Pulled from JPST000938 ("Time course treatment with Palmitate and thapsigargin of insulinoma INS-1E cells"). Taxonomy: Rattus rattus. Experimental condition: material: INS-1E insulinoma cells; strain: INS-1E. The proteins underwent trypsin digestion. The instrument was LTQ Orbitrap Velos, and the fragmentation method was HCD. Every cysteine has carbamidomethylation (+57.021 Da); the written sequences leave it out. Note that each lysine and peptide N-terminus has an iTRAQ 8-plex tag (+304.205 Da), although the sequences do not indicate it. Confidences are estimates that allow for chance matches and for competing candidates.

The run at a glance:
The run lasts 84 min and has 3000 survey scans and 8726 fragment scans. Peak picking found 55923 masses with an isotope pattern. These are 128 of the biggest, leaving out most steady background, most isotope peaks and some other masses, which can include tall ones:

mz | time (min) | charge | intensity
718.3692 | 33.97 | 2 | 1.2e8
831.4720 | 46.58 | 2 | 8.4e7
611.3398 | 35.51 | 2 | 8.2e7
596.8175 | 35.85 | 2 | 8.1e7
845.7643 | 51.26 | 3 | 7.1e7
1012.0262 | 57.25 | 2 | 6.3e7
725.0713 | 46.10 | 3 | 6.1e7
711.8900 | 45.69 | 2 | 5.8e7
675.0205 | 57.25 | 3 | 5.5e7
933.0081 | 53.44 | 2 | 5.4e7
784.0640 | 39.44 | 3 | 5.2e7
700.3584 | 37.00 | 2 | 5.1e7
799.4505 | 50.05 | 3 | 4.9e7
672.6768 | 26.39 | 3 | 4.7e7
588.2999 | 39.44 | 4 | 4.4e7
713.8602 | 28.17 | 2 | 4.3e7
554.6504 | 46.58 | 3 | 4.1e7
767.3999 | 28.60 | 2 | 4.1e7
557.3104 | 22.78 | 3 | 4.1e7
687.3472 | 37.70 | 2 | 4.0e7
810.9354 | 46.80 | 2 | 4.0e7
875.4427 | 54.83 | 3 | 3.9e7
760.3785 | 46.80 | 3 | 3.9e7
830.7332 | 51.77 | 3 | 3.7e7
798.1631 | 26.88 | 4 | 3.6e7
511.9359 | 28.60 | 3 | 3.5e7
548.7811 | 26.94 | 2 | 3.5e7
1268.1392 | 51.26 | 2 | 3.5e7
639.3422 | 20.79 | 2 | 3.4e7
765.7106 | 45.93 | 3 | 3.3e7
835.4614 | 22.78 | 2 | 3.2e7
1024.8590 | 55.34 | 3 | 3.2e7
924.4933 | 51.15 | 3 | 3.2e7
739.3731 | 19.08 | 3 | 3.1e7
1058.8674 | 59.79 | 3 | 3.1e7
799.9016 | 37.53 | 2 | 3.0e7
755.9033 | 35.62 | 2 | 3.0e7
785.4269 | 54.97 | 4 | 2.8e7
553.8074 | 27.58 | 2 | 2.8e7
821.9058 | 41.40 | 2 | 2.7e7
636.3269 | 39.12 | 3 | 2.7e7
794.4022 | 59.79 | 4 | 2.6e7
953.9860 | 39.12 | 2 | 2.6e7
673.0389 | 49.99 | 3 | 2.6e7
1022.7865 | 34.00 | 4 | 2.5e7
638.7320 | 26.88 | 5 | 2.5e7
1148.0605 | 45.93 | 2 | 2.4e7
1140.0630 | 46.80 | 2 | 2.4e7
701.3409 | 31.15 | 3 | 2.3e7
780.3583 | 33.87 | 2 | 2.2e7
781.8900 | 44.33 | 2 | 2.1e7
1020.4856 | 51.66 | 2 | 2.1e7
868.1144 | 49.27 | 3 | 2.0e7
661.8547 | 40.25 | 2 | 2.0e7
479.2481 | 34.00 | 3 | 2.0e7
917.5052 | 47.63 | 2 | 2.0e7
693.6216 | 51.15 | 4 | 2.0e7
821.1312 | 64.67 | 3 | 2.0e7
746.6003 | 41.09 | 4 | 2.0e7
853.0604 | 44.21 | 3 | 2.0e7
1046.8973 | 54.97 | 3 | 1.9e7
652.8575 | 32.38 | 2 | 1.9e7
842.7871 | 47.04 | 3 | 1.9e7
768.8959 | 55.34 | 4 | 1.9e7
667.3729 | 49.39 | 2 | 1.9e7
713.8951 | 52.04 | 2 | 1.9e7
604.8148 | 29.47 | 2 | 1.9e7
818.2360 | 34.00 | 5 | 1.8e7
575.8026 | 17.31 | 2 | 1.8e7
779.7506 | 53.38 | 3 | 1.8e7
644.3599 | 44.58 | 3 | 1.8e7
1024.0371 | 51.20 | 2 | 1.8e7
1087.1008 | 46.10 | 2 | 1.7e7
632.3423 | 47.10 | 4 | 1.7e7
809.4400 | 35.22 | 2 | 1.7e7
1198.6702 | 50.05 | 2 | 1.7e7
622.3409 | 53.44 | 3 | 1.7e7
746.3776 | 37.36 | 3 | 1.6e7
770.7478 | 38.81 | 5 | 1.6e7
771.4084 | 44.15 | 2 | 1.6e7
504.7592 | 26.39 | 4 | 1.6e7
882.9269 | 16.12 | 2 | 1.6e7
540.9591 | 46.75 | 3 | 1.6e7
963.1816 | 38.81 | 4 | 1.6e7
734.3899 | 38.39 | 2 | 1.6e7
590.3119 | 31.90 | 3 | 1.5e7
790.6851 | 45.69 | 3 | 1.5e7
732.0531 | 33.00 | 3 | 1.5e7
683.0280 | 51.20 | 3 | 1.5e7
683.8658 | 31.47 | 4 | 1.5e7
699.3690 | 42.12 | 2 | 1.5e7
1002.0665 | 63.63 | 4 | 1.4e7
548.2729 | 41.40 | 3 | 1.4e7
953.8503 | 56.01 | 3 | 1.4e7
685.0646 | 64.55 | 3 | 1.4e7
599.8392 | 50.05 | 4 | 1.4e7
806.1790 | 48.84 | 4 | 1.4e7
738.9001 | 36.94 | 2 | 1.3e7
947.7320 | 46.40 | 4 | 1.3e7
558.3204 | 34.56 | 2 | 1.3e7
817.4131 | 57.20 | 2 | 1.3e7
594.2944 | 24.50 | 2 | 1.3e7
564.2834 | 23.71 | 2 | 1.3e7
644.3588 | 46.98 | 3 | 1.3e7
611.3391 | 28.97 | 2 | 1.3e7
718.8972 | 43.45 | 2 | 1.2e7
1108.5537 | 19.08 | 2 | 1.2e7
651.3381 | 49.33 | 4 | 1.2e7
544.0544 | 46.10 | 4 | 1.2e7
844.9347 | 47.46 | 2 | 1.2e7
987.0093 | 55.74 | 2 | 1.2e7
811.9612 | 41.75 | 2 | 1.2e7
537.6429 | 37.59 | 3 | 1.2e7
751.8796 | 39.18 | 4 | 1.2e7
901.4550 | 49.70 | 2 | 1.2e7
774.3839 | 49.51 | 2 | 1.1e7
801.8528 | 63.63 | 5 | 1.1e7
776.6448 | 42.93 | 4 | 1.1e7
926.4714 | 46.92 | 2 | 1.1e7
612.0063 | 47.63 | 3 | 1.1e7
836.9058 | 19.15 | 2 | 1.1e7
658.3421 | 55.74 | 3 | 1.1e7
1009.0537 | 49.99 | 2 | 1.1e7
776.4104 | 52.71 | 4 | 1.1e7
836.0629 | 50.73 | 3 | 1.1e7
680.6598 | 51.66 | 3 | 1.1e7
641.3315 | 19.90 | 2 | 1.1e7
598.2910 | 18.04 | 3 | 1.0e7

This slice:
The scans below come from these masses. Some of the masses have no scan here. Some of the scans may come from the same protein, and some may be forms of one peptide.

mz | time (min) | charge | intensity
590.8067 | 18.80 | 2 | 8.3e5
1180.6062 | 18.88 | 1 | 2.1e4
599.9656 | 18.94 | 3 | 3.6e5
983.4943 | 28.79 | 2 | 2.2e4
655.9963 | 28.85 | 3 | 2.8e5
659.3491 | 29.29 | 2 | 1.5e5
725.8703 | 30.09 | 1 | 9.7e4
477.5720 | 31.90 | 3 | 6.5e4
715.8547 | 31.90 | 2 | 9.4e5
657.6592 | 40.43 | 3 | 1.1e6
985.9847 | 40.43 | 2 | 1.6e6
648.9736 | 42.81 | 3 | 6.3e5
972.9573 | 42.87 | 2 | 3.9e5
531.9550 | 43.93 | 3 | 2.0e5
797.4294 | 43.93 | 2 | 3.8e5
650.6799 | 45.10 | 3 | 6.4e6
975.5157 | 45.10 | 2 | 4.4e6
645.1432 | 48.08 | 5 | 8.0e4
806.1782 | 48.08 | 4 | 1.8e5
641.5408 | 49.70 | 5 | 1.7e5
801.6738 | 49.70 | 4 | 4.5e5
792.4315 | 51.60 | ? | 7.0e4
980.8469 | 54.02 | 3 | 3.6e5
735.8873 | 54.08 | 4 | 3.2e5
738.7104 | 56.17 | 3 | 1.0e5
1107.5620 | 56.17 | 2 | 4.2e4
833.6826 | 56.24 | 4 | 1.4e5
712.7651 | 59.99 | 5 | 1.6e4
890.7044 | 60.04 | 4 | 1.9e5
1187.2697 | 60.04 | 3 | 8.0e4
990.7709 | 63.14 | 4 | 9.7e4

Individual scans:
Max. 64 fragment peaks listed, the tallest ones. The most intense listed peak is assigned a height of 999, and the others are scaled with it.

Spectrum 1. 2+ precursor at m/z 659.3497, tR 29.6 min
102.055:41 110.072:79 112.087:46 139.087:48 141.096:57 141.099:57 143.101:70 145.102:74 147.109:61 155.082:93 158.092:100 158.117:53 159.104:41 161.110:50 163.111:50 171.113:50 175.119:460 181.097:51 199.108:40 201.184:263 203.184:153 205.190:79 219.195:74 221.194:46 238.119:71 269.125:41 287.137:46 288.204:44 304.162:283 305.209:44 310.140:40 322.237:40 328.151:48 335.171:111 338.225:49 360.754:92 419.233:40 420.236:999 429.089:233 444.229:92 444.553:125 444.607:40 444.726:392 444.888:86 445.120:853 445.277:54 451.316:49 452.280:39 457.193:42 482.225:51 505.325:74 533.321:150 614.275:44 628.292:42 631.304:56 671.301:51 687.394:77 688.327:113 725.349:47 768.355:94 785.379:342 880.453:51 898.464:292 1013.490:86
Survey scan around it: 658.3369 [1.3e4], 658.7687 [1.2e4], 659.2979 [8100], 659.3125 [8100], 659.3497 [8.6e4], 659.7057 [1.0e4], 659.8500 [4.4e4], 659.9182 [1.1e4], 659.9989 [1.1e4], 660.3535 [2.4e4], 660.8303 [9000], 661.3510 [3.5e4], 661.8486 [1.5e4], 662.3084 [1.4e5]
Explained peaks:
175.119 y1 +R
304.162 y2 +E
631.304 y5 +PTE
688.327 y6 +G
785.379 y7 +P
898.464 y8 +L
420.236 b1 +D
533.321 b2 +L
687.394 b4 +PG
158.092 y1-NH3
287.137 y2-NH3
614.275 y5-NH3
671.301 y6-NH3
768.355 y7-NH3
880.453 y8-H2O
505.325 a2
155.082 PG internal
171.113 PT-CO internal
181.097 PT-H2O internal
199.108 PT internal
310.140 PTE-H2O internal
328.151 PTE internal
457.193 PTEE internal
482.225 PGPTE internal
102.055 imm. E
112.087 imm. R-NH3
305.209 intact tag
Candidate: DLPGPTEER
Reliability: confident

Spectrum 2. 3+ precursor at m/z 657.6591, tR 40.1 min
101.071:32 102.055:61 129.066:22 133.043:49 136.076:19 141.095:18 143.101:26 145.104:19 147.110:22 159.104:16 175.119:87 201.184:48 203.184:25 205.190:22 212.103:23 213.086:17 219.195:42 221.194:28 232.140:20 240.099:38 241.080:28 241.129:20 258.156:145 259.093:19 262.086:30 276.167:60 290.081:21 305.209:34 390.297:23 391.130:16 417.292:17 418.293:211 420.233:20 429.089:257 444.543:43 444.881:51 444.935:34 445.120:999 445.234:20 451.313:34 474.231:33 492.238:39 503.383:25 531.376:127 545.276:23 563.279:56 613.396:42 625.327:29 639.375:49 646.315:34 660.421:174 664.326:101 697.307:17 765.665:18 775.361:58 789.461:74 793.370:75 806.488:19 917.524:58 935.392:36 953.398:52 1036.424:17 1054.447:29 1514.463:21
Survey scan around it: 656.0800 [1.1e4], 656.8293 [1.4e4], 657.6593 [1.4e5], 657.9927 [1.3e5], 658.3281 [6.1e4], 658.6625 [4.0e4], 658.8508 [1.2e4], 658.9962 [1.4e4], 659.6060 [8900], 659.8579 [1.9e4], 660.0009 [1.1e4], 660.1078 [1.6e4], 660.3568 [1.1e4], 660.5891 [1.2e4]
Explained peaks:
175.119 y1 +R
276.167 y2 +T
492.238 y4 +SE
563.279 y5 +A
664.326 y6 +T
793.370 y7 +E
953.398 y8 +C
1054.447 y9 +T
418.293 b1 +L
531.376 b2 +L
660.421 b3 +E
789.461 b4 +E
917.524 b5 +Q
258.156 y2-H2O
474.231 y4-H2O
545.276 y5-H2O
646.315 y6-H2O
775.361 y7-H2O
935.392 y8-H2O
1036.424 y9-H2O
390.297 a1
503.383 a2
391.130 TCE internal
101.071 imm. Q
102.055 imm. E
133.043 imm. C(cam)
305.209 intact tag
Candidate: LLEEQTCETASETR
Reliability: confident

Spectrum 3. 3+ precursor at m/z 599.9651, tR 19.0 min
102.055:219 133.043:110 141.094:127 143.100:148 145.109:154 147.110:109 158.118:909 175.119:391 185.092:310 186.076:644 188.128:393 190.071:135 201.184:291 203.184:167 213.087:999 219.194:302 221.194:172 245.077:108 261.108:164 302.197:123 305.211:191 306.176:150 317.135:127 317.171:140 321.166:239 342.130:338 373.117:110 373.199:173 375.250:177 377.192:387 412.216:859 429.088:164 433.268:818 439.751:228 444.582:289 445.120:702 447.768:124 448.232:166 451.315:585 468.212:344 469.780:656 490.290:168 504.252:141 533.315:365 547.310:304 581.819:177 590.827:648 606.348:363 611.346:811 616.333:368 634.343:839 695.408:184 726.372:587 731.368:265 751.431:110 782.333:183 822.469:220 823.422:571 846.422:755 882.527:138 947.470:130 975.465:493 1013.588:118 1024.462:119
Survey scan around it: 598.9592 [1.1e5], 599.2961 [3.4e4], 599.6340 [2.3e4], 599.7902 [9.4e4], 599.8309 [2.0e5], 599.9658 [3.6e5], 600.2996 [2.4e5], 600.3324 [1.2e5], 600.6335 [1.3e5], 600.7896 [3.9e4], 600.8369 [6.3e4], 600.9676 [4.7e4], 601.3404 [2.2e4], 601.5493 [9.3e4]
Explained peaks:
451.315 y1 +K
611.346 y2 +C
306.176 y2 2+
726.372 y3 +D
823.422 y4 +P
412.216 y4 2+
433.268 b1 +Q
490.290 b2 +G
547.310 b3 +G
634.343 b4 +S
846.422 b6 +PD
975.465 b7 +E
616.333 b4-H2O
606.348 a4
947.470 a7
342.130 PDE internal
373.117 PDC internal
102.055 imm. E
133.043 imm. C(cam)
305.211 intact tag
Candidate: QGGSPDEPDCK
Reliability: confident

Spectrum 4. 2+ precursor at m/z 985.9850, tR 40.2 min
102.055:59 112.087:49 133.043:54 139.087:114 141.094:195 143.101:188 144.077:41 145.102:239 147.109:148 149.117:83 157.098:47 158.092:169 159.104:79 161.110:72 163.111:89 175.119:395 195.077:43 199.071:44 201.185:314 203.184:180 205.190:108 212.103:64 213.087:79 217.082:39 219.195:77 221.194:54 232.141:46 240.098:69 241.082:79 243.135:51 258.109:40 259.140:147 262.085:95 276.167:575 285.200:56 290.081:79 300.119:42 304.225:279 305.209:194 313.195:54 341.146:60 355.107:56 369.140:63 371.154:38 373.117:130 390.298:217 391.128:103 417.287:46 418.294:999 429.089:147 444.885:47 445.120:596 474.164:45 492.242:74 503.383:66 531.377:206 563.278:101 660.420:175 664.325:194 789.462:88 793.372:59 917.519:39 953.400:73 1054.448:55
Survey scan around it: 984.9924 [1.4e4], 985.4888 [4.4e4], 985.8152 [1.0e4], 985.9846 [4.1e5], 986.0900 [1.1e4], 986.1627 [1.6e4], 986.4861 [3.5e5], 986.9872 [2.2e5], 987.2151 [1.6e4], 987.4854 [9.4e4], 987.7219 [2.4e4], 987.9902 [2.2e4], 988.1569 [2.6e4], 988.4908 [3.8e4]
Same neutral mass as scan 2, at another charge and at about the same time. Shared peaks include that scan's y1, y2, y4, y5, y6, y7, y8 and y9.
Explained peaks:
175.119 y1 +R
276.167 y2 +T
492.242 y4 +SE
563.278 y5 +A
664.325 y6 +T
793.372 y7 +E
953.400 y8 +C
1054.448 y9 +T
418.294 b1 +L
531.377 b2 +L
660.420 b3 +E
789.462 b4 +E
917.519 b5 +Q
158.092 y1-NH3
259.140 y2-NH3
390.298 a1
503.383 a2
199.071 SE-H2O internal
217.082 SE internal
240.098 EQ-H2O internal
243.135 LE internal
258.109 EQ internal
262.085 TC internal
290.081 CE internal
373.117 TCE-H2O internal
391.128 TCE internal
102.055 imm. E
112.087 imm. R-NH3
133.043 imm. C(cam)
305.209 intact tag
Candidate: LLEEQTCETASETR
Reliability: confident

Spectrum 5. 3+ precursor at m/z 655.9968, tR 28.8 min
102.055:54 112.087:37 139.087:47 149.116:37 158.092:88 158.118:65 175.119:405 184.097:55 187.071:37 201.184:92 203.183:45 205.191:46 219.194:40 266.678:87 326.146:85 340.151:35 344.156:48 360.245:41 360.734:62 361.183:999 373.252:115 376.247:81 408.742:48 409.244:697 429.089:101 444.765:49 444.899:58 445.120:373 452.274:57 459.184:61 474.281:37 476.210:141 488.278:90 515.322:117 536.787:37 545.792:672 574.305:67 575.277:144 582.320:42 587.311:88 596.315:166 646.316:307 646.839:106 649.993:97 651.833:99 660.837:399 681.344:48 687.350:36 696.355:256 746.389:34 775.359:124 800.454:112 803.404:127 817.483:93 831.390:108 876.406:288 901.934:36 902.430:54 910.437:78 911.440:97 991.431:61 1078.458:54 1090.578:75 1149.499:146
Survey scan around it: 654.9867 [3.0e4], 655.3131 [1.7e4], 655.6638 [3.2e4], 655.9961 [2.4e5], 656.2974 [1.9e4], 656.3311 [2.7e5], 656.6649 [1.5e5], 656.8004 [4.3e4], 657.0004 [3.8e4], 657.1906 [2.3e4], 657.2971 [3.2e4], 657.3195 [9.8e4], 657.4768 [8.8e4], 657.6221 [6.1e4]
Explained peaks:
175.119 y1 +R
361.183 y3 +GE
476.210 y4 +D
575.277 y5 +V
646.316 y6 +A
775.359 y7 +E
876.406 y8 +T
991.431 y9 +D
1078.458 y10 +S
1149.499 y11 +A
376.247 b1 +A
266.678 b2 2+ +R
817.483 b5 +LGD
409.244 b5 2+
444.765 b6 2+ +A
488.278 b7 2+ +S
1090.578 b8 +D
545.792 b8 2+
596.315 b9 2+ +T
660.837 b10 2+ +E
696.355 b11 2+ +A
803.404 b13 2+ +VD
158.092 y1-NH3
344.156 y3-NH3
459.184 y4-NH3
515.322 b2-NH3
800.454 b5-NH3
536.787 b8-H2O 2+
587.311 b9-H2O 2+
651.833 b10-H2O 2+
687.350 b11-H2O 2+
649.993 precursor-H2O 3+
187.071 DA internal
102.055 imm. E
112.087 imm. R-NH3
Candidate: ARLGDASDTEAVDGER
Reliability: confident

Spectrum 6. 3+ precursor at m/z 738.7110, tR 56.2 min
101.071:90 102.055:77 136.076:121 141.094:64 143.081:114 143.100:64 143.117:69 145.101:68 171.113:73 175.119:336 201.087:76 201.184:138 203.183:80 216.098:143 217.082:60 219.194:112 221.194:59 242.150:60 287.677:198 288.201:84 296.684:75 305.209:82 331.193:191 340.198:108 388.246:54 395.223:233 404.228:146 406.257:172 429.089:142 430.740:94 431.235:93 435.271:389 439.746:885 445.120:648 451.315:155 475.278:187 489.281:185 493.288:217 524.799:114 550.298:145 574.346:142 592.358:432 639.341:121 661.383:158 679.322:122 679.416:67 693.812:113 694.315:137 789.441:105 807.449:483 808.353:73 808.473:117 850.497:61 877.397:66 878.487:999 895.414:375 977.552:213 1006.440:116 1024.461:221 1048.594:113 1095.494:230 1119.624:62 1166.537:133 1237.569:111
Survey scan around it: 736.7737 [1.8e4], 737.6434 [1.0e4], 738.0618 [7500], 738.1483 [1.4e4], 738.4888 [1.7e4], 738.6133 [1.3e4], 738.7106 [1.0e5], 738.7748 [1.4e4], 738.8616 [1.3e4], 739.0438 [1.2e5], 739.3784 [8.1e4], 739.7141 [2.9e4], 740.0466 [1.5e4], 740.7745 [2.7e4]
Explained peaks:
175.119 y1 +R
288.201 y2 +L
435.271 y3 +F
550.298 y4 +D
895.414 y7 +SEE
1024.461 y8 +E
1095.494 y9 +A
1166.537 y10 +A
1237.569 y11 +A
406.257 b1 +T
493.288 b2 +S
592.358 b3 +V
807.449 b5 +SQ
878.487 b6 +A
977.552 b7 +V
1048.594 b8 +A
1119.624 b9 +A
877.397 y7-H2O
1006.440 y8-H2O
475.278 b2-H2O
574.346 b3-H2O
661.383 b4-H2O
789.441 b5-H2O
850.497 a6
143.081 AA internal
143.117 AV-CO internal
171.113 AV internal
201.087 AE internal
216.098 SQ internal
217.082 ES internal
242.150 AVA internal
101.071 imm. Q
102.055 imm. E
305.209 intact tag
Candidate: TSVSQAVAAAESEEDFLR
Reliability: confident

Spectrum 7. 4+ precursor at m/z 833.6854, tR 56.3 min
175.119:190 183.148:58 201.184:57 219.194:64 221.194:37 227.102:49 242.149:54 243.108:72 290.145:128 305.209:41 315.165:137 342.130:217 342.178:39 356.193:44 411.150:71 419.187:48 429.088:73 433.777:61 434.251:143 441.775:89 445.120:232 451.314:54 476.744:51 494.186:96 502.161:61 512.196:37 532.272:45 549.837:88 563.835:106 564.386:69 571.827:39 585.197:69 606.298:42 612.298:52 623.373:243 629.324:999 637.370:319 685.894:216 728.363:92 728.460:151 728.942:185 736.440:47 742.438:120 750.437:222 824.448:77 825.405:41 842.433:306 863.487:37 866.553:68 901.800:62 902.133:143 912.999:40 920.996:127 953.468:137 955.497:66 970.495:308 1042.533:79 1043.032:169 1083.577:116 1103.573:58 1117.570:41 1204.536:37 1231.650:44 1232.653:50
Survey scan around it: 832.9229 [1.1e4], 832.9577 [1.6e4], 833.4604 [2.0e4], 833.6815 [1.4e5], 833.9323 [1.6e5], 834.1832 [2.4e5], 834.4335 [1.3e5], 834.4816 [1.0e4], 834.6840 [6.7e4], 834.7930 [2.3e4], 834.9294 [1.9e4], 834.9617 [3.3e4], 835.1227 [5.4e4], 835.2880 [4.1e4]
Explained peaks:
175.119 y1 +R
290.145 y2 +D
419.187 y3 +E
532.272 y4 +L
629.324 y5 +P
315.165 y5 2+
842.433 y7 +NV
970.495 y8 +Q
1083.577 y9 +I
434.251 b1 +E
866.553 b2 +K
433.777 b2 2+
563.835 b4 2+ +PY
637.370 b5 2+ +F
685.894 b6 2+ +P
742.438 b7 2+ +I
863.487 b9 2+ +P[Oxidation]E
920.996 b10 2+ +D
612.298 y5-NH3
825.405 y7-NH3
953.468 y8-NH3
476.744 y8-H2O 2+
1042.533 b12-H2O 2+
1043.032 b12-NH3 2+
242.149 IQ internal
243.108 QN internal
342.178 QNV internal
356.193 IQN internal
305.209 intact tag
Candidate: EKPYFPIP[Oxidation]EDCTFIQNVPLEDR
Reliability: tentative
Alternative assignments: EKPYFP[Oxidation]IPEDCTFIQNVPLEDR, doubtful

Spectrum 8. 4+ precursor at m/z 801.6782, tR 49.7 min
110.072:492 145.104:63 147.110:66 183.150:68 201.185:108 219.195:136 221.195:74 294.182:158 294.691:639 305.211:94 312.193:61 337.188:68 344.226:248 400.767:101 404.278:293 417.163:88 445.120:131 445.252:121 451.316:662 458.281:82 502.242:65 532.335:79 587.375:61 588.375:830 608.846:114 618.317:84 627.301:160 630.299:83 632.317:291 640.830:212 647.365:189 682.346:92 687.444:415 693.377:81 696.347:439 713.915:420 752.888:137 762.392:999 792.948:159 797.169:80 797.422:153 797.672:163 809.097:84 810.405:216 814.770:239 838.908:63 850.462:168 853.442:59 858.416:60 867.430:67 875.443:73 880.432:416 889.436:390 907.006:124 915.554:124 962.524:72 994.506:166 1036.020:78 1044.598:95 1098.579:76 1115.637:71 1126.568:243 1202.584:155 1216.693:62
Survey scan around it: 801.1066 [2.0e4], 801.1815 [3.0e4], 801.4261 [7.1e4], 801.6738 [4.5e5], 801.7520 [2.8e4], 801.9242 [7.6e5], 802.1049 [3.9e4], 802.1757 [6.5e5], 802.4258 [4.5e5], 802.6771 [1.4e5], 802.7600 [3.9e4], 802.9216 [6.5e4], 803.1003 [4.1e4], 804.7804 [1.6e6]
Explained peaks:
451.316 y1 +K
588.375 y2 +H
294.691 y2 2+
687.444 y3 +V
344.226 y3 2+
400.767 y4 2+ +I
915.554 y5 +D
458.281 y5 2+
1044.598 y6 +E
1115.637 y7 +A
1216.693 y8 +T
608.846 y8 2+
713.915 y10 2+ +PL
792.948 y12 2+ +GT
850.462 y13 2+ +D
907.006 y14 2+ +L
693.377 y16 3+ +HQ
814.770 y20 3+
404.278 b1 +V
532.335 b2 +Q
647.365 b3 +D
762.392 b4 +D
1126.568 b8
632.317 b9 2+ +H
696.347 b10 2+ +Q
752.888 b11 2+ +L
810.405 b12 2+ +D
838.908 b13 2+ +G
889.436 b14 2+ +T
994.506 b16 2+ +PL
1202.584 b20 2+
962.524 y15-NH3 2+
880.432 b14-H2O 2+
1036.020 b17-H2O 2+
1098.579 a8
797.169 precursor-H2O 4+
797.422 precursor-NH3 4+
294.182 TPL-H2O internal
312.193 TPL internal
417.163 TAED internal
502.242 PD[Dehydrated]GLH internal
627.301 PLTAED internal
630.299 PD[Dehydrated]GLHQ internal
110.072 imm. H
305.211 intact tag
797.672 precursor-NH3 4+ M+1
Candidate: VQDDPD[Dehydrated]GLHQLDGTPLTAEDIVHK
Reliability: fairly confident

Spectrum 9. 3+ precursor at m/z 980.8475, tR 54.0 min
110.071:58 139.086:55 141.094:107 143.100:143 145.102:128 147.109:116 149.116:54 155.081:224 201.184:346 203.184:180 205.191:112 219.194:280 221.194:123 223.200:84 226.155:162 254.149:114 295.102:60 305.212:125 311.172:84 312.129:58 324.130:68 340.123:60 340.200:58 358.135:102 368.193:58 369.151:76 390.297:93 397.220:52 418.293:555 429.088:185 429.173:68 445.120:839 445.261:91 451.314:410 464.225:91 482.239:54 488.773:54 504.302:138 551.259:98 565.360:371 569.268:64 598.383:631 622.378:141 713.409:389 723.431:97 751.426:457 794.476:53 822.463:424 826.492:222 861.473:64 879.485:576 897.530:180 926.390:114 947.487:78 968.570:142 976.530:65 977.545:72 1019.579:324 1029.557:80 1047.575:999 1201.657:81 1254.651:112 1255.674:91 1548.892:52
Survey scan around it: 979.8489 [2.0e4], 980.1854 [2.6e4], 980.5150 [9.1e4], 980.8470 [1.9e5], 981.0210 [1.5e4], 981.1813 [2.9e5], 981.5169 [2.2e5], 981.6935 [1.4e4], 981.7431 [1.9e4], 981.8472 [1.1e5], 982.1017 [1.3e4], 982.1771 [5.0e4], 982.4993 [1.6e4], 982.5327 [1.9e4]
Explained peaks:
451.314 y1 +K
598.383 y2 +F
713.409 y3 +D
826.492 y4 +L
897.530 y5 +A
968.570 y6 +A
1254.651 y10
947.487 y19 2+
418.293 b1 +L
565.360 b2 +F
622.378 b3 +G
751.426 b4 +E
822.463 b5 +A
879.485 b6 +G
976.530 b7 +P
1047.575 b8 +A
1201.657 b10 +PG
861.473 b6-H2O
1029.557 b8-H2O
390.297 a1
723.431 a4
794.476 a5
1019.579 a8
155.081 GP internal
254.149 PGV internal
311.172 PGVG internal
368.193 PGVGG internal
305.212 intact tag
977.545 b7 M+1
1255.674 y10 M+1
Candidate: LFGEAGPAPGVGGGGSAGGGDAALDFK
Reliability: confident

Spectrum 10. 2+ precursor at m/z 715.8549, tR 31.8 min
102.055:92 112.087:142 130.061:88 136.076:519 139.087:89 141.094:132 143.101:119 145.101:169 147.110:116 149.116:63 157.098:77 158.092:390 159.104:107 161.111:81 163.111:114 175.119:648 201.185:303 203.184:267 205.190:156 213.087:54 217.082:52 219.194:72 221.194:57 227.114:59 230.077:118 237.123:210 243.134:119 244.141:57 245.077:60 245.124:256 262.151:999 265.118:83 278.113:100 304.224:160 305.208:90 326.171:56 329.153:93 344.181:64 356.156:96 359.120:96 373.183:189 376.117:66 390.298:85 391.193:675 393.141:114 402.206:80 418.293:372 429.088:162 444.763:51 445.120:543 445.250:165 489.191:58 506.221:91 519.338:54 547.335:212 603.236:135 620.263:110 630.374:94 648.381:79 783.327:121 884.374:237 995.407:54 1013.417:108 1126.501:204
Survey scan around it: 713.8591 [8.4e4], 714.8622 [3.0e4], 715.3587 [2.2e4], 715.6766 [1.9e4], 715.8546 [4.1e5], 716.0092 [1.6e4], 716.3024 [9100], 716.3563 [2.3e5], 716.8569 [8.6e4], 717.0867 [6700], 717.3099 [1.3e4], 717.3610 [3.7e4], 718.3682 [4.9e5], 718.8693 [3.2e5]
Explained peaks:
175.119 y1 +R
262.151 y2 +S
391.193 y3 +E
506.221 y4 +D
620.263 y5 +N
783.327 y6 +Y
884.374 y7 +T
1013.417 y8 +E
418.293 b1 +L
547.335 b2 +E
648.381 b3 +T
158.092 y1-NH3
244.141 y2-H2O
245.124 y2-NH3
373.183 y3-H2O
489.191 y4-NH3
603.236 y5-NH3
995.407 y8-H2O
630.374 b3-H2O
390.298 a1
217.082 ES internal
230.077 ND internal
237.123 TY-CO internal
245.077 DE internal
265.118 TY internal
278.113 YN internal
359.120 NDE internal
393.141 YND internal
102.055 imm. E
112.087 imm. R-NH3
136.076 imm. Y
305.208 intact tag
Candidate: LETYNDESR
Reliability: confident

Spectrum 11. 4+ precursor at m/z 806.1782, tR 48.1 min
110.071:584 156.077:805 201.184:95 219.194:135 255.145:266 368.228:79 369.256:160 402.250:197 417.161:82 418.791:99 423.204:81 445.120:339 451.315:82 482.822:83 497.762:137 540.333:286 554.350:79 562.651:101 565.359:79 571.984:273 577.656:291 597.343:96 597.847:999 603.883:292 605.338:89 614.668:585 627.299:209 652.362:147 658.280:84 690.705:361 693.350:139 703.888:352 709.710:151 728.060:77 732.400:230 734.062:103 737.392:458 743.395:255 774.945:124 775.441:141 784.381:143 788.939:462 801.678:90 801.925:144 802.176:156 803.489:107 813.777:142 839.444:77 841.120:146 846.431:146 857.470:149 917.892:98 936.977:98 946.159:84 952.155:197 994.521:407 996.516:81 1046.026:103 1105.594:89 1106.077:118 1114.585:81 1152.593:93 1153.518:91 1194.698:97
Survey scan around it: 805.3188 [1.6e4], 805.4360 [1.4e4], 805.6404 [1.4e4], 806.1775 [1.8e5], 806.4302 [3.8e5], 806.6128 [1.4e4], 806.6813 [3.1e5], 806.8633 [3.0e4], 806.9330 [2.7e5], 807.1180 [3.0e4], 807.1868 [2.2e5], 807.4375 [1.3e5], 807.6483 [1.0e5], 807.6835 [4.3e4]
Explained peaks:
156.077 y1 +H
255.145 y2 +V
368.228 y3 +I
784.381 y7
994.521 y9 +PL
497.762 y9 2+
1152.593 y11 +GT
369.256 b1 2+ +K
418.791 b2 2+ +V
482.822 b3 2+ +Q
540.333 b4 2+ +D
1194.698 b5 +D
597.847 b5 2+
703.888 b7 2+ +PD
732.400 b8 2+ +G
788.939 b9 2+ +L
857.470 b10 2+ +H
571.984 b10 3+
614.668 b11 3+ +Q
652.362 b12 3+ +L
690.705 b13 3+ +D
709.710 b14 3+ +G
1114.585 b15 2+ +T
743.395 b15 3+
952.155 b21 3+
1105.594 b15-H2O 2+
1106.077 b15-NH3 2+
801.678 precursor-H2O 4+
801.925 precursor-NH3 4+
417.161 TAED internal
423.204 DGLH internal
627.299 PLTAED internal
110.071 imm. H
802.176 precursor-NH3 4+ M+1
Candidate: KVQDDPDGLHQLDGTPLTAEDIVH
Reliability: confident

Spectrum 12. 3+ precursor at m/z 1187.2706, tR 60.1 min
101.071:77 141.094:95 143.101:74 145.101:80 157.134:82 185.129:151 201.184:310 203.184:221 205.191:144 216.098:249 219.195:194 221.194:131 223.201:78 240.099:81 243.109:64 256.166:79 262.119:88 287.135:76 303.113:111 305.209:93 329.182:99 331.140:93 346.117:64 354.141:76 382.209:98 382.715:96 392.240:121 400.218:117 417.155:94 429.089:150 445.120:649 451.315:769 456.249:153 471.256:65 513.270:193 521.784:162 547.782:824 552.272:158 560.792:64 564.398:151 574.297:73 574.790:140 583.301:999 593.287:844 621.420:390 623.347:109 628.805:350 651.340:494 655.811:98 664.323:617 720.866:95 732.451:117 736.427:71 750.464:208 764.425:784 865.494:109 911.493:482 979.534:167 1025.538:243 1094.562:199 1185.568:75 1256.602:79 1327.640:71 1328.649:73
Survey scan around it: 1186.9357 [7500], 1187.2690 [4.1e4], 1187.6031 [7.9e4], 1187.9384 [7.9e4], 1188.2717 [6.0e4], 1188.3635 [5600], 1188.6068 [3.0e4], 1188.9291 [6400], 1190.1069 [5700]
Explained peaks:
451.315 y1 +K
564.398 y2 +L
621.420 y3 +G
750.464 y4 +E
865.494 y5 +D
979.534 y6 +N
1094.562 y7 +D
547.782 y7 2+
392.240 b1 +S
552.272 b2 +C
651.340 b3 +V
764.425 b4 +L
911.493 b5 +F
1025.538 b6 +N
1185.568 b7 +C
1256.602 b8 +A
1327.640 b9 +A
732.451 y4-H2O
623.347 a3
736.427 a4
157.134 AL-CO internal
185.129 AL internal
216.098 SQ internal
243.109 QN internal
256.166 AAL internal
262.119 FN internal
287.135 ASQ internal
303.113 CAA internal
329.182 SQI internal
346.117 NCA internal
400.218 LASQ internal
417.155 NCAA internal
101.071 imm. Q
305.209 intact tag
1328.649 b9 M+1
Candidate: SCVLFNCAALASQIAAEQNLDNDEGLK
Reliability: confident

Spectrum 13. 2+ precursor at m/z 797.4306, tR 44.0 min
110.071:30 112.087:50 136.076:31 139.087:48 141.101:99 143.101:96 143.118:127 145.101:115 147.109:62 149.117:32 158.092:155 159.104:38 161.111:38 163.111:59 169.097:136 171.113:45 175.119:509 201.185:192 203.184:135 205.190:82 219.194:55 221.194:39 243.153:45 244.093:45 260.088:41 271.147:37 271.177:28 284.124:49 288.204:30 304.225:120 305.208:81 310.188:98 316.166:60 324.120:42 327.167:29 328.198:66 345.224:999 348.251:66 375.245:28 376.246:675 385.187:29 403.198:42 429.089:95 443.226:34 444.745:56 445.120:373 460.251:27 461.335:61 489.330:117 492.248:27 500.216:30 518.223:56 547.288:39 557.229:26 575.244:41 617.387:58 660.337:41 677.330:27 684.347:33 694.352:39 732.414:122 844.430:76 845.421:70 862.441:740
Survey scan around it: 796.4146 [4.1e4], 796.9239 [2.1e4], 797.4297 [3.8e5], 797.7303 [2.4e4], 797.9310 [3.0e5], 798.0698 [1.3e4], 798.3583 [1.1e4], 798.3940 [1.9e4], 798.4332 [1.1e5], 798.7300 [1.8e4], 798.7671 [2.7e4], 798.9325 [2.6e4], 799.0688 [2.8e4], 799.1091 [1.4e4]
Explained peaks:
175.119 y1 +R
288.204 y2 +I
345.224 y3 +G
460.251 y4 +D
547.288 y5 +S
694.352 y6 +F
862.441 y8 +PA
376.246 b1 +A
489.330 b2 +I
617.387 b3 +Q
732.414 b4 +D
158.092 y1-NH3
271.177 y2-NH3
328.198 y3-NH3
443.226 y4-NH3
677.330 y6-NH3
844.430 y8-H2O
845.421 y8-NH3
348.251 a1
461.335 a2
141.101 PA-CO internal
143.118 GI-CO internal
169.097 PA internal
171.113 GI internal
244.093 QD internal
260.088 SDG internal
284.124 DPA internal
316.166 PAF internal
403.198 PAFS internal
518.223 PAFSD internal
575.244 PAFSDG internal
112.087 imm. R-NH3
305.208 intact tag
Candidate: AIQDPAFSDGIR
Reliability: confident

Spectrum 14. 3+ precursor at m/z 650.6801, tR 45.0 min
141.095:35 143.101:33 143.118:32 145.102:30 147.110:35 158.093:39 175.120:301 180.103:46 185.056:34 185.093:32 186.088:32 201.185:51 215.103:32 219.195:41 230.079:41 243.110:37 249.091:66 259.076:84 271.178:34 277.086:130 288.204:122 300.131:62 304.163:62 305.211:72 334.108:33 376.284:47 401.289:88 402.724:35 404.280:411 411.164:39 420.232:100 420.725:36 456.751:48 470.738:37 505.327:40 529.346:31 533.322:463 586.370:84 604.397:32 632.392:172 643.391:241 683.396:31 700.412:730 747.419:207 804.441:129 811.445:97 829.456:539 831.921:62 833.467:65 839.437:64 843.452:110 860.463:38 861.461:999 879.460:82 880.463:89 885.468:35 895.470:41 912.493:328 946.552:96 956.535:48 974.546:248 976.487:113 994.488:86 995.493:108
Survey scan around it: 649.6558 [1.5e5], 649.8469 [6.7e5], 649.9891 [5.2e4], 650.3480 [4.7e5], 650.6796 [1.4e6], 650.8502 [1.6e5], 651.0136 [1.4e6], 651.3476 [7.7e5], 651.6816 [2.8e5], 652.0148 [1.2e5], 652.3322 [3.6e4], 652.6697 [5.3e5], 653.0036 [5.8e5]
Explained peaks:
175.120 y1 +R
288.204 y2 +L
401.289 y3 +I
529.346 y4 +Q
586.370 y5 +G
643.391 y6 +G
700.412 y7 +G
829.456 y8 +E
976.487 y9 +M[Oxidation]
404.280 b1 +V
533.322 b2 +E
632.392 b3 +V
747.419 b4 +D
804.441 b5 +G
861.461 b6 +G
974.546 b7 +I
158.093 y1-NH3
271.178 y2-NH3
683.396 y7-NH3
811.445 y8-H2O
912.493 y9-CH4SO
843.452 b6-H2O
956.535 b7-H2O
376.284 a1
505.327 a2
604.397 a3
833.467 a6
946.552 a7
186.088 GQ internal
215.103 VD internal
230.079 DGG internal
243.110 GGQ internal
249.091 M[Oxidation]E-CO internal
259.076 M[Oxidation]E-H2O internal
277.086 M[Oxidation]E internal
300.131 GGGQ internal
334.108 M[Oxidation]EG internal
305.211 intact tag
Candidate: VEVDGGIM[Oxidation]EGGGQILR
Reliability: confident

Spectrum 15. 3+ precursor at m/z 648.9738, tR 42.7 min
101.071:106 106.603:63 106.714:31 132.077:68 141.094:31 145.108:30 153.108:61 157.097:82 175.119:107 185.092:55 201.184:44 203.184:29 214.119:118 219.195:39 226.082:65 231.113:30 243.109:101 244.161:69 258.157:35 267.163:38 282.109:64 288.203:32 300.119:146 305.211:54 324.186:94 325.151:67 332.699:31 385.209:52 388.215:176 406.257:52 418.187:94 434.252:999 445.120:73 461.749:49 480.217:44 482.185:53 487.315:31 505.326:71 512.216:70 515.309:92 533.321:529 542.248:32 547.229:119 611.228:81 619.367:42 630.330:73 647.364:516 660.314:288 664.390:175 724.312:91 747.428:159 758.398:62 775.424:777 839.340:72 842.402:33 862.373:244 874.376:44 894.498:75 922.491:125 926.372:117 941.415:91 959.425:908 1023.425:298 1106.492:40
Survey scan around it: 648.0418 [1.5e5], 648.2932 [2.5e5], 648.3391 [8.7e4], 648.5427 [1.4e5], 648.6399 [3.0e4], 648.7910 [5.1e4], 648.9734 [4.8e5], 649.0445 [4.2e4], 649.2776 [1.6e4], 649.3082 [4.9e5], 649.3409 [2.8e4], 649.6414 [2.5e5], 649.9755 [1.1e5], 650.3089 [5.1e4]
Explained peaks:
175.119 y1 +R
482.185 y3 +CM[Oxidation]
611.228 y4 +E
724.312 y5 +I
839.340 y6 +D
926.372 y7 +S
1023.425 y8 +P
512.216 y8 2+
434.252 b1 +E
533.321 b2 +V
647.364 b3 +N
775.424 b4 +Q
922.491 b5 +F
258.157 y2-CH4SO
418.187 y3-CH4SO
547.229 y4-CH4SO
660.314 y5-CH4SO
862.373 y7-CH4SO
959.425 y8-CH4SO
480.217 y8-CH4SO 2+
1106.492 y9-CH4SO
515.309 b2-H2O
758.398 b4-NH3
406.257 a1
505.326 a2
619.367 a3
747.428 a4
894.498 a5
157.097 PS-CO internal
185.092 PS internal
214.119 VN internal
243.109 NQ internal
282.109 PSD-H2O internal
300.119 PSD internal
542.248 PSDIE internal
101.071 imm. Q
305.211 intact tag
Candidate: EVNQFPSDIECM[Oxidation]R
Reliability: confident

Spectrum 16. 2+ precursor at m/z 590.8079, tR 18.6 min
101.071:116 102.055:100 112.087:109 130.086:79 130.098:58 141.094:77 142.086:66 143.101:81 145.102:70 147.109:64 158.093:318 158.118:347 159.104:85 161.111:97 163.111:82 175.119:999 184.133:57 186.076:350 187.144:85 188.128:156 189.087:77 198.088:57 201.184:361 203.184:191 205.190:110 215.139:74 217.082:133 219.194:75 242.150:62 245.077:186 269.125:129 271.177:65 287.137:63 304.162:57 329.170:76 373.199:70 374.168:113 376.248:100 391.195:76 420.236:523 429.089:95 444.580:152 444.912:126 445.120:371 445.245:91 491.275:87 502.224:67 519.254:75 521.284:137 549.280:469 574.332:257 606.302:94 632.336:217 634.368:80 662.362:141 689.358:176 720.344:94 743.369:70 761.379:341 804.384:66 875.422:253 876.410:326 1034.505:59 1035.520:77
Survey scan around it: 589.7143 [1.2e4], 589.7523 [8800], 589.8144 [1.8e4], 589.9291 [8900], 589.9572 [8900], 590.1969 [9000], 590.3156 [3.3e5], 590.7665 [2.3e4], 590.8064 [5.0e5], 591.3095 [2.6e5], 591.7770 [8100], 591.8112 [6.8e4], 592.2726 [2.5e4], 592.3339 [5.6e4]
Explained peaks:
175.119 y1 +R
304.162 y2 +E
391.195 y3 +S
519.254 y4 +Q
632.336 y5 +L
761.379 y6 +E
420.236 b1 +D
549.280 b2 +E
662.362 b3 +L
158.093 y1-NH3
287.137 y2-NH3
374.168 y3-NH3
502.224 y4-NH3
743.369 y6-H2O
521.284 a2
634.368 a3
101.071 imm. Q
102.055 imm. E
112.087 imm. R-NH3
Candidate: DELQSER
Reliability: confident

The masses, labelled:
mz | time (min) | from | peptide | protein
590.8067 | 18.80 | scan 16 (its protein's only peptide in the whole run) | DELQSER | Smc3 (rests on one peptide)
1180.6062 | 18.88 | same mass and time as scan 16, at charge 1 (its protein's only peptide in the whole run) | DELQSER | Smc3 (rests on one peptide)
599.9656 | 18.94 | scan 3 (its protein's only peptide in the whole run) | QGGSPDEPDCK | Akap8l (rests on one peptide)
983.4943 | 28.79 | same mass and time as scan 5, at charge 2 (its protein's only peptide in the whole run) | ARLGDASDTEAVDGER | Cep170b (rests on one peptide)
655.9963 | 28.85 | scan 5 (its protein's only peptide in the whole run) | ARLGDASDTEAVDGER | Cep170b (rests on one peptide)
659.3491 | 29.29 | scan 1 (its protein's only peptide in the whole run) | DLPGPTEER | Cabin1 (rests on one peptide)
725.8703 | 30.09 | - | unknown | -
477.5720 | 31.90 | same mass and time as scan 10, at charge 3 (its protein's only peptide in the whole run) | LETYNDESR | Rpa1 (rests on one peptide)
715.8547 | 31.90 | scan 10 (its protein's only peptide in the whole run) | LETYNDESR | Rpa1 (rests on one peptide)
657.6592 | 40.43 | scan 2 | LLEEQTCETASETR | Akap8
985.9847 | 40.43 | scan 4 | LLEEQTCETASETR | Akap8
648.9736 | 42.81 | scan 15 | EVNQFPSDIECM[Oxidation]R | Ankhd1
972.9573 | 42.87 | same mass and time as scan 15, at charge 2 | EVNQFPSDIECM[Oxidation]R | Ankhd1
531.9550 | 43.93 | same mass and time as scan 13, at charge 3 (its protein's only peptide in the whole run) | AIQDPAFSDGIR | Huwe1 (rests on one peptide)
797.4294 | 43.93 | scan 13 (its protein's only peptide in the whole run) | AIQDPAFSDGIR | Huwe1 (rests on one peptide)
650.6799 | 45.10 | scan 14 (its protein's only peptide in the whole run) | VEVDGGIM[Oxidation]EGGGQILR | Rtca (rests on one peptide)
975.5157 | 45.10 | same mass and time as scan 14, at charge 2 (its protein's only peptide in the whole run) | VEVDGGIM[Oxidation]EGGGQILR | Rtca (rests on one peptide)
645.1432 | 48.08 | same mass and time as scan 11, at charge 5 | KVQDDPDGLHQLDGTPLTAEDIVH | Scg3
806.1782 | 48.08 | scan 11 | KVQDDPDGLHQLDGTPLTAEDIVH | Scg3
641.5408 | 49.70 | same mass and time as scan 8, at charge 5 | VQDDPD[Dehydrated]GLHQLDGTPLTAEDIVHK | Scg3
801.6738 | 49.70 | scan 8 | VQDDPD[Dehydrated]GLHQLDGTPLTAEDIVHK | Scg3
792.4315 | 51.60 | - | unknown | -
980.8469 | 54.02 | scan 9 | LFGEAGPAPGVGGGGSAGGGDAALDFK | Ankhd1
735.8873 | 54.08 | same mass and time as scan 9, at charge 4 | LFGEAGPAPGVGGGGSAGGGDAALDFK | Ankhd1
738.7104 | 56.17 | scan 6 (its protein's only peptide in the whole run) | TSVSQAVAAAESEEDFLR | Tpgs1 (rests on one peptide)
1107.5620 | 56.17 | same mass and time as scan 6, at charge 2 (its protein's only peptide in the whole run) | TSVSQAVAAAESEEDFLR | Tpgs1 (rests on one peptide)
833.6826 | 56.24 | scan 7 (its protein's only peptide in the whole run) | EKPYFPIP[Oxidation]EDCTFIQNVPLEDR (uncertain) | Hnrnpu, if the peptide is right (rests on one peptide)
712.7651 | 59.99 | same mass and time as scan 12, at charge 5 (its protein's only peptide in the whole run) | SCVLFNCAALASQIAAEQNLDNDEGLK | Pdcd6ip (rests on one peptide)
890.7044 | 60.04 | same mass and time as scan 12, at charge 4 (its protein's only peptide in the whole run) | SCVLFNCAALASQIAAEQNLDNDEGLK | Pdcd6ip (rests on one peptide)
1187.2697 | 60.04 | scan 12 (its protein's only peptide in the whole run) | SCVLFNCAALASQIAAEQNLDNDEGLK | Pdcd6ip (rests on one peptide)
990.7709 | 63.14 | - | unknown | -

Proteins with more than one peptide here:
- Scans 8 and 11: 2 peptides of Secretogranin-3 (Scg3, P47868, Rattus norvegicus). These scans cover residues 133-157 of its 471 residues.
- Scans 9 and 15: 2 peptides of K Homology domain-containing protein (Ankhd1, A0ABK0LAD1, Rattus norvegicus). These scans cover residues 46-72 and 1372-1384 of its 2540 residues.